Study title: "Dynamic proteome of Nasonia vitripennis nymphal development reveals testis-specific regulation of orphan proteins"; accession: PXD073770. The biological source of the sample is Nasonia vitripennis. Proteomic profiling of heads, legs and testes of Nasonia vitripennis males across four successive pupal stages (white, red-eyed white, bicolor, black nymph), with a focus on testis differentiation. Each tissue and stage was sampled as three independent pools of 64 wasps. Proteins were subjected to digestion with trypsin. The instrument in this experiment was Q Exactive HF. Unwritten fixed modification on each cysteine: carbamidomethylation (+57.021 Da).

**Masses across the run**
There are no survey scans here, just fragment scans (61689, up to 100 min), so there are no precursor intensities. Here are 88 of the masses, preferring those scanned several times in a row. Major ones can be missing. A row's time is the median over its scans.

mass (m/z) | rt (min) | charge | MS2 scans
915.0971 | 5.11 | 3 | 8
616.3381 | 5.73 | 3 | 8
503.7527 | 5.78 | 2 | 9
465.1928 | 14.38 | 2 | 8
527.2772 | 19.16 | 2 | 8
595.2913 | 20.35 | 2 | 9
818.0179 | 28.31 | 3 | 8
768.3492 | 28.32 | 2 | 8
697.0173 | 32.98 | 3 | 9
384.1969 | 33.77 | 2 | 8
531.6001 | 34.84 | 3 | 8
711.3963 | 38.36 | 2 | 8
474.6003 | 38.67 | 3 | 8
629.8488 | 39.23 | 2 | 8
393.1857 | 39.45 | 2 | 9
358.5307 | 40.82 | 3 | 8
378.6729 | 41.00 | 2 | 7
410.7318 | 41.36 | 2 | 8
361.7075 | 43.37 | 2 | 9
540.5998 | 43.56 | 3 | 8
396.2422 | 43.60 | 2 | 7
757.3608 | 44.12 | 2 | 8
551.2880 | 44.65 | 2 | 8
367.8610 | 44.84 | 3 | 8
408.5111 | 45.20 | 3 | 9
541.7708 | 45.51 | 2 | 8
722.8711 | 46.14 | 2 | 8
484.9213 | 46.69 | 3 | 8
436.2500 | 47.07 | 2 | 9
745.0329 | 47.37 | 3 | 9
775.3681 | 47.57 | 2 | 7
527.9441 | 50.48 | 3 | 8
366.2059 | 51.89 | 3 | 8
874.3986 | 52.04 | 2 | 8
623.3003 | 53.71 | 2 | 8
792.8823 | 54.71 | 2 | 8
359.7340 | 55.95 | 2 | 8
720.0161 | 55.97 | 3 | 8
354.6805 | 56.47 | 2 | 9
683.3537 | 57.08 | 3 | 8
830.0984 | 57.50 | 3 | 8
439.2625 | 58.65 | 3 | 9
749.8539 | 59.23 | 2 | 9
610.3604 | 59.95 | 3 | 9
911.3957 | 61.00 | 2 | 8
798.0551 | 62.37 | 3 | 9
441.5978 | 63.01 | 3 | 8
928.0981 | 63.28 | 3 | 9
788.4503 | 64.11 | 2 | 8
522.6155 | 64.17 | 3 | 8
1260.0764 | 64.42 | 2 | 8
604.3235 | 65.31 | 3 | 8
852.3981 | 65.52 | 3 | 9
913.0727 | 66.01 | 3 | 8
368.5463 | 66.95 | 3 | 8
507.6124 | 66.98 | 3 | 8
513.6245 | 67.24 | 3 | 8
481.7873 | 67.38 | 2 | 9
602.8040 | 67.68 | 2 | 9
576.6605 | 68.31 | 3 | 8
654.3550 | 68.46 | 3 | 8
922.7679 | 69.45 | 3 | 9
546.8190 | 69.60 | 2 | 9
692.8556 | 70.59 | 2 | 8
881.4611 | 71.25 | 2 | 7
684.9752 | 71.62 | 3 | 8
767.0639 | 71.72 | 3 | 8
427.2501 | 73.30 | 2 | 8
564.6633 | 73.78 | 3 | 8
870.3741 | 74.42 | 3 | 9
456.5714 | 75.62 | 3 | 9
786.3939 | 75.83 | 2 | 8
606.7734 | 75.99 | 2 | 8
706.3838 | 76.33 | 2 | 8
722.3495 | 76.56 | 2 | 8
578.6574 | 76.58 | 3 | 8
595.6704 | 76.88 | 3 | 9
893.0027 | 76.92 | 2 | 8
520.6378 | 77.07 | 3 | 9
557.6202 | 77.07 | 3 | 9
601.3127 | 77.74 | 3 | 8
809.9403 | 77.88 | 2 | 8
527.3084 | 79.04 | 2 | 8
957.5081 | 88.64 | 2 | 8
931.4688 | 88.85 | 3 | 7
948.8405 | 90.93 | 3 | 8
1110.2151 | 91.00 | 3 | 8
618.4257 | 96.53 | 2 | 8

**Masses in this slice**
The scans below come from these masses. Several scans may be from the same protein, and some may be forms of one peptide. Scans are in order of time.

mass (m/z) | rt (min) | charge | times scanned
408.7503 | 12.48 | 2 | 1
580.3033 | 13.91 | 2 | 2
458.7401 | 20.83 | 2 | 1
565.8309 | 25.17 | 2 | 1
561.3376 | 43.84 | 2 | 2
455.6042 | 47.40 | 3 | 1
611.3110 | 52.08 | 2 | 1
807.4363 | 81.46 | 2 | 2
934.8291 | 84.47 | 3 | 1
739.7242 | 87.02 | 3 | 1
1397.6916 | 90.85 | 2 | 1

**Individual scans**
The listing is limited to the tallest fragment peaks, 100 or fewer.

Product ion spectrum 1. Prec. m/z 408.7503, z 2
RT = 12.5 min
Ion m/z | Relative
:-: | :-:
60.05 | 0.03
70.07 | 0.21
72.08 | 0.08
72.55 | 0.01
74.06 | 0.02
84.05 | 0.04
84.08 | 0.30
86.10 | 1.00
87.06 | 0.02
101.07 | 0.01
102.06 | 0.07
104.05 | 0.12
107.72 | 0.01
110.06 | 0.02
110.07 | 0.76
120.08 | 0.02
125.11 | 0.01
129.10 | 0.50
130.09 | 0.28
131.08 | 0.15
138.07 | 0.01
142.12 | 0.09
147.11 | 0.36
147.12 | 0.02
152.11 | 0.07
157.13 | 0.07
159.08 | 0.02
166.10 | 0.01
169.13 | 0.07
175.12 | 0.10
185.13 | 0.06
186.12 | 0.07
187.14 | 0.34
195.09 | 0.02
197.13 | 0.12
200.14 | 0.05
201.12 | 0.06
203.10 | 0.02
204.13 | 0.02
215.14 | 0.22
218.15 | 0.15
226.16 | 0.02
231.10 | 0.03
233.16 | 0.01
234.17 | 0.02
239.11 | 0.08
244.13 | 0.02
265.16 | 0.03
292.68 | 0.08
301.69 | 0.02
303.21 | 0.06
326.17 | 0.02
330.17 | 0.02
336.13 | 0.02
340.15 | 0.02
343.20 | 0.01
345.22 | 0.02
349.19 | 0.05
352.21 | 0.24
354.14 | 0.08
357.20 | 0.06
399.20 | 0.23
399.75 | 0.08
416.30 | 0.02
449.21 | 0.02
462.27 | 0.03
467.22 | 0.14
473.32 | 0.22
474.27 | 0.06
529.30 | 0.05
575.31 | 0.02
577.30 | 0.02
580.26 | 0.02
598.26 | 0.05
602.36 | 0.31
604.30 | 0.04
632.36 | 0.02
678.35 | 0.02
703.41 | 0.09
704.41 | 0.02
Sequence: LTEGLRK
Posterior probability: 0.99
Protein: Catalase (A0A7M7QCG1)
Fragment ions: 86.10: L/I immonium, 129.10: y1-H2O, 147.11: y1, 187.14: a2, 602.36: y5, 84.08: K-NH3 immonium, 130.09: y1-NH3, 352.21: y6^2, 215.14: b2, 473.32: y4, 197.13: b2-H2O, 703.41: y6, 292.68: y5-H2O^2, 399.75: prec-H2O^2, 102.06: E immonium, 303.21: y2, 84.05: E-H2O immonium, 231.10: internal-TE, 301.69: y5^2, 74.06: T immonium, 203.10: internal-TE-CO, 416.30: y3, 326.17: b3-H2O, 343.20: y6-H2O^2

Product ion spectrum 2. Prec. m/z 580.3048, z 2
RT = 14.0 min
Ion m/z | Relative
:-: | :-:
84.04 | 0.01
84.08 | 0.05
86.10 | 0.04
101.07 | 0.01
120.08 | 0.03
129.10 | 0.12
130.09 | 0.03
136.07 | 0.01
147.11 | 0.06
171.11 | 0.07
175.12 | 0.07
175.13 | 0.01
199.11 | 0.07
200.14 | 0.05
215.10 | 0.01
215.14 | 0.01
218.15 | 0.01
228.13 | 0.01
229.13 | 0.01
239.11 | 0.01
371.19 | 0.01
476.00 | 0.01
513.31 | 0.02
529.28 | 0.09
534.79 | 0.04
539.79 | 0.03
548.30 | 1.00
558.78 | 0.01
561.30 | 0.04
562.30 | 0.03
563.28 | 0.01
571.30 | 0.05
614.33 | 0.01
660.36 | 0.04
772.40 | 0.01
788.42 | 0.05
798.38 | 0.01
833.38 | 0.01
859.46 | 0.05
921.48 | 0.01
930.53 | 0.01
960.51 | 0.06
Sequence: TPTAQVNQTAK at M+1
Posterior probability: 0.90
Protein: REST corepressor (A0A7M7TB81)
Fragment ions: 129.10: y1-H2O, 529.28: y10^2, 199.11: b2, 171.11: a2, 960.51: y9, 147.11: y1, 788.42: y7, 859.46: y8, 84.08: K-NH3 immonium, 571.30: prec-NH3^2, 200.14: y2-H2O, 660.36: y6, 561.30: y5, 130.09: y1-NH3, 218.15: y2, 84.04: Q-NH3 immonium, 101.07: Q immonium, 371.19: b4

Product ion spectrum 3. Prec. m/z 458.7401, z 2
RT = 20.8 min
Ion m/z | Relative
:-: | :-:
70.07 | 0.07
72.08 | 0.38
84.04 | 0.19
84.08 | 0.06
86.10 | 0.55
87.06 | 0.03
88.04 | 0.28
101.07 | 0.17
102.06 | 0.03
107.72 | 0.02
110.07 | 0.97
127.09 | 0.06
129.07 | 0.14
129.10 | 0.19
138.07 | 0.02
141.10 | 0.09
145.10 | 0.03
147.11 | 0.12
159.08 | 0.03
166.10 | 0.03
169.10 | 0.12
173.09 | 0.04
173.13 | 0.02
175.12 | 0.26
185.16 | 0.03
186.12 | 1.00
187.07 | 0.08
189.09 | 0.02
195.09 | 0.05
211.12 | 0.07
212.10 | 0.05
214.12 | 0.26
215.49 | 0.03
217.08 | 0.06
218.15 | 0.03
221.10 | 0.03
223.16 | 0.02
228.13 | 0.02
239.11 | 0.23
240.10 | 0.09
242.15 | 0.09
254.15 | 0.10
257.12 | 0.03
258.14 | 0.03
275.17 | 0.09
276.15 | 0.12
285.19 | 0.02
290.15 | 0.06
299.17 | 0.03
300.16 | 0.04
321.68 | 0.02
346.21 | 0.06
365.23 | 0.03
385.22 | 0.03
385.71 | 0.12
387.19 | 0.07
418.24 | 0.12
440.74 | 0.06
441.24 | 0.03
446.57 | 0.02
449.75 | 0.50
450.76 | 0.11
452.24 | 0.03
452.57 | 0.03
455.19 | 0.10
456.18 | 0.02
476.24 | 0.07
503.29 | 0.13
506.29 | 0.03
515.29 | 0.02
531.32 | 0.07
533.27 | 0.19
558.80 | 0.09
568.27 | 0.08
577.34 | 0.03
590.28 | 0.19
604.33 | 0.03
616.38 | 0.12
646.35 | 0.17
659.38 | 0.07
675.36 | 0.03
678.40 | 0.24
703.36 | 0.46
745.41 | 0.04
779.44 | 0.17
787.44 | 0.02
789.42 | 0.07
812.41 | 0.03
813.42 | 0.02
Sequence: NVLNAEEK
Posterior probability: 0.99
Protein: Catalase (A0A7M7QCG1)
Fragment ions: 186.12: a2, 86.10: L/I immonium, 703.36: y6, 72.08: V immonium, 214.12: b2, 84.04: E-H2O immonium, 590.28: y5, 129.10: y1-H2O, 147.11: y1, 276.15: y2, 476.24: y4, 387.19: y3-H2O, 84.08: K-NH3 immonium, 258.14: y2-H2O, 87.06: a1, 299.17: internal-LNA, 102.06: E immonium

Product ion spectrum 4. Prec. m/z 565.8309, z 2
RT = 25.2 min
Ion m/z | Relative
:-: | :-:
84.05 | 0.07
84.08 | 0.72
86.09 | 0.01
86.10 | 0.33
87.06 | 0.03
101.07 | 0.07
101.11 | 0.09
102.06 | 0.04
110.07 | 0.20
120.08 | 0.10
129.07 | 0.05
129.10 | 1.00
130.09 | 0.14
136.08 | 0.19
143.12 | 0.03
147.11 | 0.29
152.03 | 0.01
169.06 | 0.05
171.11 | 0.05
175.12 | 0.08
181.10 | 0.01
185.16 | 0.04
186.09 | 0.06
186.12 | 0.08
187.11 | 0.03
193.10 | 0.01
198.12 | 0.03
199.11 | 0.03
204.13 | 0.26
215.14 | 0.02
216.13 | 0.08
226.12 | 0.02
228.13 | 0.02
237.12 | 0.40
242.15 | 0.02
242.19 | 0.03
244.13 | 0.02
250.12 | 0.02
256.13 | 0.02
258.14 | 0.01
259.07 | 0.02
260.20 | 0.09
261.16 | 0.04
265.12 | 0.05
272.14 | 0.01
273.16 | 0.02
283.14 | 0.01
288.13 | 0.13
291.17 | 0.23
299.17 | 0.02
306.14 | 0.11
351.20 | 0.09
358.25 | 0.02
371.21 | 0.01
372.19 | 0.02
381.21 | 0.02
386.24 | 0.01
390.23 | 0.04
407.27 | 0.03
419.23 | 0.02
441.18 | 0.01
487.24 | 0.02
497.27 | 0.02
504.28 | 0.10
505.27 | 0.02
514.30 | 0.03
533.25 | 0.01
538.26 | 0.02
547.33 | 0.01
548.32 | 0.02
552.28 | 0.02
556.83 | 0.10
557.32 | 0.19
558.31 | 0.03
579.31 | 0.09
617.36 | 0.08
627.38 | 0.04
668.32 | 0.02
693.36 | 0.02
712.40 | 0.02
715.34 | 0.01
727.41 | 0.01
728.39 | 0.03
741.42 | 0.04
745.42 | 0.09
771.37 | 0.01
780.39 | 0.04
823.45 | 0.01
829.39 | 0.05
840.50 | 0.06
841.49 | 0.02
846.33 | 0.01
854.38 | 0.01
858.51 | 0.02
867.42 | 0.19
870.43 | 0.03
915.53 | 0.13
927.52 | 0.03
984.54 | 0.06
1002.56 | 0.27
Sequence: KSGLQINVSGK
Posterior probability: 0.99
Protein: Catalase (A0A7M7QCG1)
Fragment ions: 129.10: y1-H2O, 84.08: K-NH3 immonium, 86.10: L/I immonium, 147.11: y1, 1002.56: y10, 204.13: y2, 291.17: y3, 557.32: prec-NH3^2, 130.09: y1-NH3, 915.53: y9, 556.83: prec-H2O^2, 504.28: y5, 101.11: a1, 745.42: y7, 617.36: y6, 186.12: y2-H2O, 216.13: b2, 101.07: Q immonium, 84.05: Q-NH3 immonium, 840.50: b8, 984.54: b10, 627.38: b6, 390.23: y4, 741.42: b7, 198.12: b2-H2O, 927.52: b9, 728.39: y7-NH3, 514.30: b5, 199.11: b2-NH3, 87.06: N immonium, 187.11: y2-NH3, 497.27: b5-NH3, 858.51: y8, 244.13: y5-NH3^2, 487.24: y5-NH3, 273.16: b3, 358.25: a4, 841.49: y8-NH3, 299.17: internal-GLQ, 256.13: b3-NH3, 386.24: b4, 727.41: y7-H2O, 258.14: internal-SGL, 371.21: b7^2, 823.45: b8-NH3
Probable second peptide in the scan: TYSSNPTFSK, 2+, precursor 566.27. Ions: 265.12: b2, 381.21: y3, 579.31: y5, 693.36: y6, 780.39: y7, 867.42: y8

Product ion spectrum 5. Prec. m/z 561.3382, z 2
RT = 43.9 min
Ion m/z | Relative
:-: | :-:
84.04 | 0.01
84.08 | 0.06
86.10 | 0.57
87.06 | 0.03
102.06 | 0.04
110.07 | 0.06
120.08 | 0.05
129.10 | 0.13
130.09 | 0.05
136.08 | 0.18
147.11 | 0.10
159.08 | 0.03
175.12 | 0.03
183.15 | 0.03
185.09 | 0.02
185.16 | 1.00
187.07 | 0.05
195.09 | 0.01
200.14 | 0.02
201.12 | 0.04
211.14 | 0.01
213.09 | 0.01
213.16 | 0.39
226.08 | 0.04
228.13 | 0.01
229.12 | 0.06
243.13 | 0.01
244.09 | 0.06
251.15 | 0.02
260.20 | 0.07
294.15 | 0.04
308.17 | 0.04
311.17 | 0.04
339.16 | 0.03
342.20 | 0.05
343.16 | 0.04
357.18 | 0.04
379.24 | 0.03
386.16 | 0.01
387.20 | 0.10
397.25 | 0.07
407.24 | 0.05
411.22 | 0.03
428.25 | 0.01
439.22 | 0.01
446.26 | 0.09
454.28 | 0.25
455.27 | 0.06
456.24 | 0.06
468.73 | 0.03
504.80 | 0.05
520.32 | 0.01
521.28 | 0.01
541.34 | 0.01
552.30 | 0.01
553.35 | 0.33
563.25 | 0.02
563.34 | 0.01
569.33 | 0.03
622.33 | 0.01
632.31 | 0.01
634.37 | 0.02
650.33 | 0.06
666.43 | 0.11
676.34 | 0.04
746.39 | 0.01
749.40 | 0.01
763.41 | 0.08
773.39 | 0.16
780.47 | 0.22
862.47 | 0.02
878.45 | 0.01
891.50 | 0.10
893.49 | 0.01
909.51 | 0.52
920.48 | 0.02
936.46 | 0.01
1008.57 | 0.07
Sequence: LVENIVGHLK
Posterior probability: 0.99
Protein: Catalase (A0A7M7QCG1)
Fragment ions: 185.16: a2, 86.10: L/I immonium, 909.51: y8, 213.16: b2, 553.35: y5, 454.28: y4, 780.47: y7, 129.10: y1-H2O, 666.43: y6, 147.11: y1, 891.50: y8-H2O, 446.26: y8-H2O^2, 397.25: y3, 260.20: y2, 1008.57: y9, 84.08: K-NH3 immonium, 456.24: b4, 229.12: internal-VE, 244.09: internal-EN, 110.07: H immonium, 407.24: internal-IVGH, 342.20: b3, 130.09: y1-NH3, 504.80: y9^2, 308.17: internal-GHL, 294.15: internal-VGH, 357.18: internal-ENI, 201.12: internal-VE-CO, 343.16: internal-VEN, 102.06: E immonium, 226.08: internal-EN-H2O, 569.33: b5, 339.16: internal-ENI-H2O, 87.06: N immonium, 379.24: y3-H2O, 862.47: b8, 251.15: internal-HL, 200.14: internal-NI-CO, 195.09: internal-GH, 84.04: E-H2O immonium, 228.13: internal-NI, 439.22: b4-NH3, 552.30: b5-NH3, 428.25: a4

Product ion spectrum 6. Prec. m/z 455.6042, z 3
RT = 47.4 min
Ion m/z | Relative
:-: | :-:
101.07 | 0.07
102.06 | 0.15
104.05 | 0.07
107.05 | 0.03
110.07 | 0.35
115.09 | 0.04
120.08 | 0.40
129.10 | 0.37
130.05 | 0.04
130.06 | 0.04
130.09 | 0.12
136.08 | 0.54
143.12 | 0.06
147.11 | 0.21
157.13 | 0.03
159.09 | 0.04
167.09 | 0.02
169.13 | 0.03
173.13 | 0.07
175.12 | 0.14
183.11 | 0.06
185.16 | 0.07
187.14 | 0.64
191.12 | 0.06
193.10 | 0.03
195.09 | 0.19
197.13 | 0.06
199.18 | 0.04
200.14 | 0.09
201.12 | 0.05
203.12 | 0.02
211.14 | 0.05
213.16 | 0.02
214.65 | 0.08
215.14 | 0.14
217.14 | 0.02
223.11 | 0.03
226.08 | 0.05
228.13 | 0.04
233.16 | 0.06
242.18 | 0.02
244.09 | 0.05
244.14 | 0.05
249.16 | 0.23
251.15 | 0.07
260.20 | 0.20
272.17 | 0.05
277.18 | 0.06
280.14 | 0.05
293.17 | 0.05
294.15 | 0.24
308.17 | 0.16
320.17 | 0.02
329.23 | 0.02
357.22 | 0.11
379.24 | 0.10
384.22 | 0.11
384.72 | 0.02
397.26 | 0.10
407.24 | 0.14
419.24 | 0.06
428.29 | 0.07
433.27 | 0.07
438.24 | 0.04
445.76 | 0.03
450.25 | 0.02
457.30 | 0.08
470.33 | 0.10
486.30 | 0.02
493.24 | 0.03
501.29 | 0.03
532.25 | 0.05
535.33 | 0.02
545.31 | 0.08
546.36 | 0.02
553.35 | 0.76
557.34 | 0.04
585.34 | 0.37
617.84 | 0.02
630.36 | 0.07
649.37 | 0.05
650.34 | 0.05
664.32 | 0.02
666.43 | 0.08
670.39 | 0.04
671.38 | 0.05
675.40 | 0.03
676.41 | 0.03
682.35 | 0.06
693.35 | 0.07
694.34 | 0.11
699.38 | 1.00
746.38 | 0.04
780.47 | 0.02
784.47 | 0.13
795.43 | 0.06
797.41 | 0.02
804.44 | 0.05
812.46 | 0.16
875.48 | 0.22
Relative to scan 5, this peptide measures about 243.13 Da heavier. The peaks in common include that scan's y1, y2, y3, y5, y6 and y7. Moved by the same mass: that scan's b3 to 585.34 (b5 here), b4 to 699.38 (b6 here), b5 to 812.46 (b7 here).
Sequence: SRLVENIVGHLK
Posterior probability: 0.99
Protein: Catalase (A0A7M7QCG1)
Fragment ions: 699.38: b6, 553.35: y5, 585.34: b5, 129.10: y1-H2O, 110.07: H immonium, 294.15: internal-VGH, 147.11: y1, 260.20: y2, 812.46: b7, 308.17: internal-GHL, 102.06: E immonium, 407.24: internal-IVGH, 784.47: a7, 130.09: y1-NH3, 384.22: internal-NIVG, 357.22: b3, 379.24: y3-H2O, 397.26: y3, 666.43: y6, 795.43: b7-NH3, 682.35: b6-NH3, 277.18: y5^2, 671.38: a6, 293.17: b5^2, 244.14: b2, 557.34: a5, 242.18: y2-H2O, 780.47: y7, 329.23: a3

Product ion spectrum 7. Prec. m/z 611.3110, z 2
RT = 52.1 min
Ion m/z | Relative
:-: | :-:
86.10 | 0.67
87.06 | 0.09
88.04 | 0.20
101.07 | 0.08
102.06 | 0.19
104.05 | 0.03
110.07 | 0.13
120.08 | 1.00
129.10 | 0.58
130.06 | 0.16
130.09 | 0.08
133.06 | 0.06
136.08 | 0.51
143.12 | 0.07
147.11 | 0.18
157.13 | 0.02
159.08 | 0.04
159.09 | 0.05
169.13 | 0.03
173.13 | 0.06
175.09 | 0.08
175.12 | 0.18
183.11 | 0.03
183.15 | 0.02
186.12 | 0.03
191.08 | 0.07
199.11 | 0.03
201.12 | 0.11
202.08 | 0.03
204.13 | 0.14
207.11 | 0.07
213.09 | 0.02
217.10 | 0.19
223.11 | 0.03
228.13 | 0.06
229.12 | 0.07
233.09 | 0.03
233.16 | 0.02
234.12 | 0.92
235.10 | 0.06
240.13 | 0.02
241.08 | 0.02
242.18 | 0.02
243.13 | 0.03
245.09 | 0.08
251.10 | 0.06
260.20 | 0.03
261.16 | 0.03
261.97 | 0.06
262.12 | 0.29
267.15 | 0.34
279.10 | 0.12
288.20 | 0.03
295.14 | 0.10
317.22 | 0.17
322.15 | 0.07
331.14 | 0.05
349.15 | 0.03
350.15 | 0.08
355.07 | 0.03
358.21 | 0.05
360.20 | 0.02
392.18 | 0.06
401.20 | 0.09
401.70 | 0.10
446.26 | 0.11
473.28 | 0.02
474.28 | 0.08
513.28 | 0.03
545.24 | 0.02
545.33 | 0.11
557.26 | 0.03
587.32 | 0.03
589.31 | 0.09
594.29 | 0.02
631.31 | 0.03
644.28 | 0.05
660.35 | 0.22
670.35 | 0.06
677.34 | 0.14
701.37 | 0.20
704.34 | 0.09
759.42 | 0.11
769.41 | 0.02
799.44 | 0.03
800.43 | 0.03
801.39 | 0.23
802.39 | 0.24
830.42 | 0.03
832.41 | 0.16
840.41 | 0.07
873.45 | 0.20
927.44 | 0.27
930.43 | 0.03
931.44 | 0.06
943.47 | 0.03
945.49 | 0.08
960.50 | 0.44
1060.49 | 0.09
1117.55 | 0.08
Sequence: NFSNVDVELGK
Posterior probability: 0.99
Protein: Catalase (A0A7M7QCG1)
Fragment ions: 120.08: F immonium, 234.12: a2, 86.10: L/I immonium, 129.10: y1-H2O, 960.50: y9, 262.12: b2, 660.35: y6, 88.04: D immonium, 217.10: internal-FS-H2O, 102.06: E immonium, 147.11: y1, 317.22: y3, 204.13: y2, 201.12: internal-VE-CO, 545.33: y5, 446.26: y4, 759.42: y7, 87.06: a1, 130.09: y1-NH3, 245.09: b2-NH3, 207.11: internal-FS-CO, 229.12: internal-VE, 235.10: internal-FS, 331.14: b3-H2O, 349.15: b3, 943.47: y9-NH3, 243.13: internal-EL, 202.08: internal-SN, 186.12: y2-H2O, 545.24: b5-NH3
Probable second peptide in the scan: IKNGEQVEEPDDWLR, 3+, precursor 609.96. Ions: 175.12: y1, 242.18: b2, 288.20: y2, 474.28: y3, 589.31: y4, 670.35: b6, 704.34: y5, 769.41: b7, 801.39: y6, 930.43: y7

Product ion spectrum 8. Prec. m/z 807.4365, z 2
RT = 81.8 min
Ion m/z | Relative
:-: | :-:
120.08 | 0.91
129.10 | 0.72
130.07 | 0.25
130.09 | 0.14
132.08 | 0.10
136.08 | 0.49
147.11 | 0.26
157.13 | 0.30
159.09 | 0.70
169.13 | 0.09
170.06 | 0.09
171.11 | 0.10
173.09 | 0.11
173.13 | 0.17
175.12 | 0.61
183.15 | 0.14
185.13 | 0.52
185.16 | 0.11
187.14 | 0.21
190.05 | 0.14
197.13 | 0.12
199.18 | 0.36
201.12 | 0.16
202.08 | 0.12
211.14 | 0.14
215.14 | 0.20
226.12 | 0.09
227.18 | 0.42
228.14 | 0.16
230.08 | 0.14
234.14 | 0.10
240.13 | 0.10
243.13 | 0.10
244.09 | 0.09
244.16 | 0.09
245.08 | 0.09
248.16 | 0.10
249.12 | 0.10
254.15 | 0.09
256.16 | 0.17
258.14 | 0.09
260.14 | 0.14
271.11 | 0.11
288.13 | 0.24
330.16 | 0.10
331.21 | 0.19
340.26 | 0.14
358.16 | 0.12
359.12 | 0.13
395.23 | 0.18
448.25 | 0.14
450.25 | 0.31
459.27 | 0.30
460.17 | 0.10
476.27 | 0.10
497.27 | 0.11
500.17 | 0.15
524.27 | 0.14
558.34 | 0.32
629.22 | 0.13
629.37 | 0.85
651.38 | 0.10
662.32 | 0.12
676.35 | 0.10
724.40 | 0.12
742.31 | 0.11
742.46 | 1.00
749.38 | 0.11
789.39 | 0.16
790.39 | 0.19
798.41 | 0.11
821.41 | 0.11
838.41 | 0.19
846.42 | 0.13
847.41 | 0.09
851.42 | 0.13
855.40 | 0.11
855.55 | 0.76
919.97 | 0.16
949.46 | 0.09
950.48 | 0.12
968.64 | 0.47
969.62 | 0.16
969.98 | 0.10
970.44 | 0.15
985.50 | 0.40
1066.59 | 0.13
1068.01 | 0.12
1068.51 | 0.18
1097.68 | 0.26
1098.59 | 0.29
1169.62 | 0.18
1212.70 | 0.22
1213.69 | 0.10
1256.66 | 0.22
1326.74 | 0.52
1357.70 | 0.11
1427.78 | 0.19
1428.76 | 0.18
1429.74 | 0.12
Sequence: WTNDELLLAVQGVR
Posterior probability: 0.99
Protein: REST corepressor (A0A7M7TB81)
Fragment ions: 742.46: y7, 629.37: y6, 855.55: y8, 159.09: W immonium, 175.12: y1, 1326.74: y12, 985.50: b8, 558.34: y5, 459.27: y4, 1097.68: y10, 288.13: b2, 1212.70: y11, 331.21: y3, 1427.78: y13, 500.17: b4-NH3, 260.14: a2, 629.22: b5-NH3, 359.12: internal-NDE, 742.31: b6-NH3, 855.40: b7-NH3, 460.17: internal-TNDE
Probable second peptide in the scan: LAATSALFNSLEFTK, 2+, precursor 806.93. Ions: 147.11: y1, 185.13: b2, 248.16: y2, 256.16: b3, 395.23: y3, 524.27: y4, 1169.62: y10, 1256.66: y11, 1357.70: y12

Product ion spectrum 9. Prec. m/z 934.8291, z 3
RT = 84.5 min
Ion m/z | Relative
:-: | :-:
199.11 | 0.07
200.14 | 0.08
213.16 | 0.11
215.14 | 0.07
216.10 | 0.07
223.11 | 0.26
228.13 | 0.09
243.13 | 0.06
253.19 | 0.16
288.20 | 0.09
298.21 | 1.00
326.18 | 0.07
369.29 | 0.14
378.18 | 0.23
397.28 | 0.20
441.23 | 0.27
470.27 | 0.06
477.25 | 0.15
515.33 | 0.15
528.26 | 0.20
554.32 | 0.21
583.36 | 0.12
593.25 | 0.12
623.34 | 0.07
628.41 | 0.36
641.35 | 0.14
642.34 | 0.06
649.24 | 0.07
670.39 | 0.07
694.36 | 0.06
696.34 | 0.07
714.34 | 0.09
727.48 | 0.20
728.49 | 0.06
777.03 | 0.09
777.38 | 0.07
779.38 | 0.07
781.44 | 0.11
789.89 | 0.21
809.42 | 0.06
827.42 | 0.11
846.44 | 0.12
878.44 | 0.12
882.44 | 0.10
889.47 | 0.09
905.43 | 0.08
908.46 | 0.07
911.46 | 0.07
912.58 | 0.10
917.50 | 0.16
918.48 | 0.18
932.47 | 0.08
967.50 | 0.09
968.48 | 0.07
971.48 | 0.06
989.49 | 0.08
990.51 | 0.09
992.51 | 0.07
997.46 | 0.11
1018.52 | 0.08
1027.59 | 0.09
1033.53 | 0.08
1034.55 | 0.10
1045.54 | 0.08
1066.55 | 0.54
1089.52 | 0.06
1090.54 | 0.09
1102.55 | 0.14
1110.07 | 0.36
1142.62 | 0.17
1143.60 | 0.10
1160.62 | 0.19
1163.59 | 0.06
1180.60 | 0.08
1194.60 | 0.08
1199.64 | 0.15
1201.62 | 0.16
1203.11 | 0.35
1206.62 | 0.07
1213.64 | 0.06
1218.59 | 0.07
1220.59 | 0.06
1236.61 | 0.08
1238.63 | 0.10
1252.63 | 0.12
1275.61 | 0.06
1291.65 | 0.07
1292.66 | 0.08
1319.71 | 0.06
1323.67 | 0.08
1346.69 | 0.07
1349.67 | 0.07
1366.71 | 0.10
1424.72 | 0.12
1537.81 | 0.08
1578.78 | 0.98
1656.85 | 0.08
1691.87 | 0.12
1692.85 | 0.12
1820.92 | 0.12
Sequence: ALLVWSPTIEIPDQKLDEYIVCAK at M+1
Posterior probability: 0.99
Protein: REST corepressor (A0A7M7TB81)
Fragment ions: 298.21: b3, 1578.78: y13, 1066.55: y18^2, 1110.07: y19^2, 1203.11: y20^2, 441.23: internal-PTIE, 378.18: y3, 789.89: y13^2, 554.32: internal-PTIEI, 397.28: b4, 477.25: y4, 369.29: a4, 1691.87: y14, 1252.63: y21^2, 846.44: y14^2, 1820.92: y15, 583.36: b5, 997.46: y8, 213.16: internal-LV, 882.44: y7, 1366.71: y11, 1238.63: y10, 967.50: y16^2, 200.14: y2-H2O, 1194.60: y20-NH3^2, 1292.66: b22^2, 215.14: internal-TI, 199.11: internal-PT, 670.39: b6, 1349.67: y11-NH3, 243.13: internal-IE

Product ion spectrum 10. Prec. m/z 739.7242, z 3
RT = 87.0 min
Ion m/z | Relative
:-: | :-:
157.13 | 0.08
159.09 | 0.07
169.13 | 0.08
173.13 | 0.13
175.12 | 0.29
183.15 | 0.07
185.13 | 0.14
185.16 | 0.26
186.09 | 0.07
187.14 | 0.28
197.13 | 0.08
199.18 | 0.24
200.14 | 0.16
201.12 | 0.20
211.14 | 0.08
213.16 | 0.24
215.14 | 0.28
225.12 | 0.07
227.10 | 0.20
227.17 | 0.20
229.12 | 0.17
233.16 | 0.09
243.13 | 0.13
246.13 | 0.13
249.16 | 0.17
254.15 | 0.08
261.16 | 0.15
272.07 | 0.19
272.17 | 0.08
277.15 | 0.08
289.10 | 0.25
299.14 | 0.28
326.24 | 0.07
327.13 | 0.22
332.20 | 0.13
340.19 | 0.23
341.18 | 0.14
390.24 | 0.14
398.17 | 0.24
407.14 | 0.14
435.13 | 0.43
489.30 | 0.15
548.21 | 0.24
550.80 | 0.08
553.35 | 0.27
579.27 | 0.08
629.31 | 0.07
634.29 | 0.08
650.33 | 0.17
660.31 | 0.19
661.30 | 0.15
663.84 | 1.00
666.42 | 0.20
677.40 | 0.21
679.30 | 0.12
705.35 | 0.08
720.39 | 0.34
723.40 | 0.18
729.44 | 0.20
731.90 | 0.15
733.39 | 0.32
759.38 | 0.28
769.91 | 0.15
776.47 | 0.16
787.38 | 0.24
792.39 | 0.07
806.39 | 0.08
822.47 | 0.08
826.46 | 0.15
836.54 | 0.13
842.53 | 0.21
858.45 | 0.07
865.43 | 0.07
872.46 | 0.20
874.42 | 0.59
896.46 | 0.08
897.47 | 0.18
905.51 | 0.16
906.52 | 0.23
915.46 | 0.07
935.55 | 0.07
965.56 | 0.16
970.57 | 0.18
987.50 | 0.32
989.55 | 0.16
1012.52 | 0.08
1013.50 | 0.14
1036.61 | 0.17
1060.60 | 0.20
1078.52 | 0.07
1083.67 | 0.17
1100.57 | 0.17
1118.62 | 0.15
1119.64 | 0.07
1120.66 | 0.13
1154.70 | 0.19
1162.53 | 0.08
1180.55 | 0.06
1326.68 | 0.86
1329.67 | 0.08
Sequence: unidentified

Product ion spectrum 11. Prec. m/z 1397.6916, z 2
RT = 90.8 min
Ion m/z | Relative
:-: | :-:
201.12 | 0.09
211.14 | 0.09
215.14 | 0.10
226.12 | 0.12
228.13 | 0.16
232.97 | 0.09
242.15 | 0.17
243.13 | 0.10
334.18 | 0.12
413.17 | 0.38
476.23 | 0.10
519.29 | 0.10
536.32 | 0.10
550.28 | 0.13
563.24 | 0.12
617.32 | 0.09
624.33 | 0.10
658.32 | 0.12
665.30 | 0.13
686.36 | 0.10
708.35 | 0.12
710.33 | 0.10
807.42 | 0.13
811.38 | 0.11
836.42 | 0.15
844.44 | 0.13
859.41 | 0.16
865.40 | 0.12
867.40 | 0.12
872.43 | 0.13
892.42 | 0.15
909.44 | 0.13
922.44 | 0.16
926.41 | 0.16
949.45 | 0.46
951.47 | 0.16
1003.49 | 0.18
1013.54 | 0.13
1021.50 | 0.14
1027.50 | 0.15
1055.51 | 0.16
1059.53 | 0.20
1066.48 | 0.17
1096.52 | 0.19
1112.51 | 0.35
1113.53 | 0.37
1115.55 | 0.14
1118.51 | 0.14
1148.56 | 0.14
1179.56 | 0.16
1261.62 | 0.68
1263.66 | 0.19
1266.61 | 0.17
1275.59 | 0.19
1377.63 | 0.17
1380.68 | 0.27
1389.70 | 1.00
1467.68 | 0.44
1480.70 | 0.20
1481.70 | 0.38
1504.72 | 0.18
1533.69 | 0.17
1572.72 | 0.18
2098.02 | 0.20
Sequence: no confident match

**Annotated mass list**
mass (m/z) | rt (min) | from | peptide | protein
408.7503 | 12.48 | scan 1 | LTEGLRK | Catalase (A0A7M7QCG1)
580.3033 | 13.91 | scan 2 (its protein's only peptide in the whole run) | TPTAQVNQTAK at M+1 | REST corepressor (A0A7M7TB81) (rests on one peptide)
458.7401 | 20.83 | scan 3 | NVLNAEEK | Catalase (A0A7M7QCG1)
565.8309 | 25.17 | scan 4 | KSGLQINVSGK | Catalase (A0A7M7QCG1)
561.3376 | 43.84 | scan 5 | LVENIVGHLK | Catalase (A0A7M7QCG1)
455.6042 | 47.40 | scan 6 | SRLVENIVGHLK | Catalase (A0A7M7QCG1)
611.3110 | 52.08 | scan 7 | NFSNVDVELGK | Catalase (A0A7M7QCG1)
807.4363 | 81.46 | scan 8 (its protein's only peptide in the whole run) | WTNDELLLAVQGVR | REST corepressor (A0A7M7TB81) (rests on one peptide)
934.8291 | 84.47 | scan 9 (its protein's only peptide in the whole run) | ALLVWSPTIEIPDQKLDEYIVCAK at M+1 | REST corepressor (A0A7M7TB81) (rests on one peptide)
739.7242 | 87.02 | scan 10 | unassigned | -
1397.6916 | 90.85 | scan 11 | unassigned | -

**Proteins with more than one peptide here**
- Scans 1, 3, 4, 5, 6 and 7: 6 peptides of Catalase (A0A7M7QCG1). These scans cover residues 551-570, 583-593 and 595-611 of its 615 residues.
- Scans 2, 8 and 9: 3 peptides of REST corepressor (A0A7M7TB81). These scans cover residues 70-93, 377-390 and 468-478 of its 478 residues.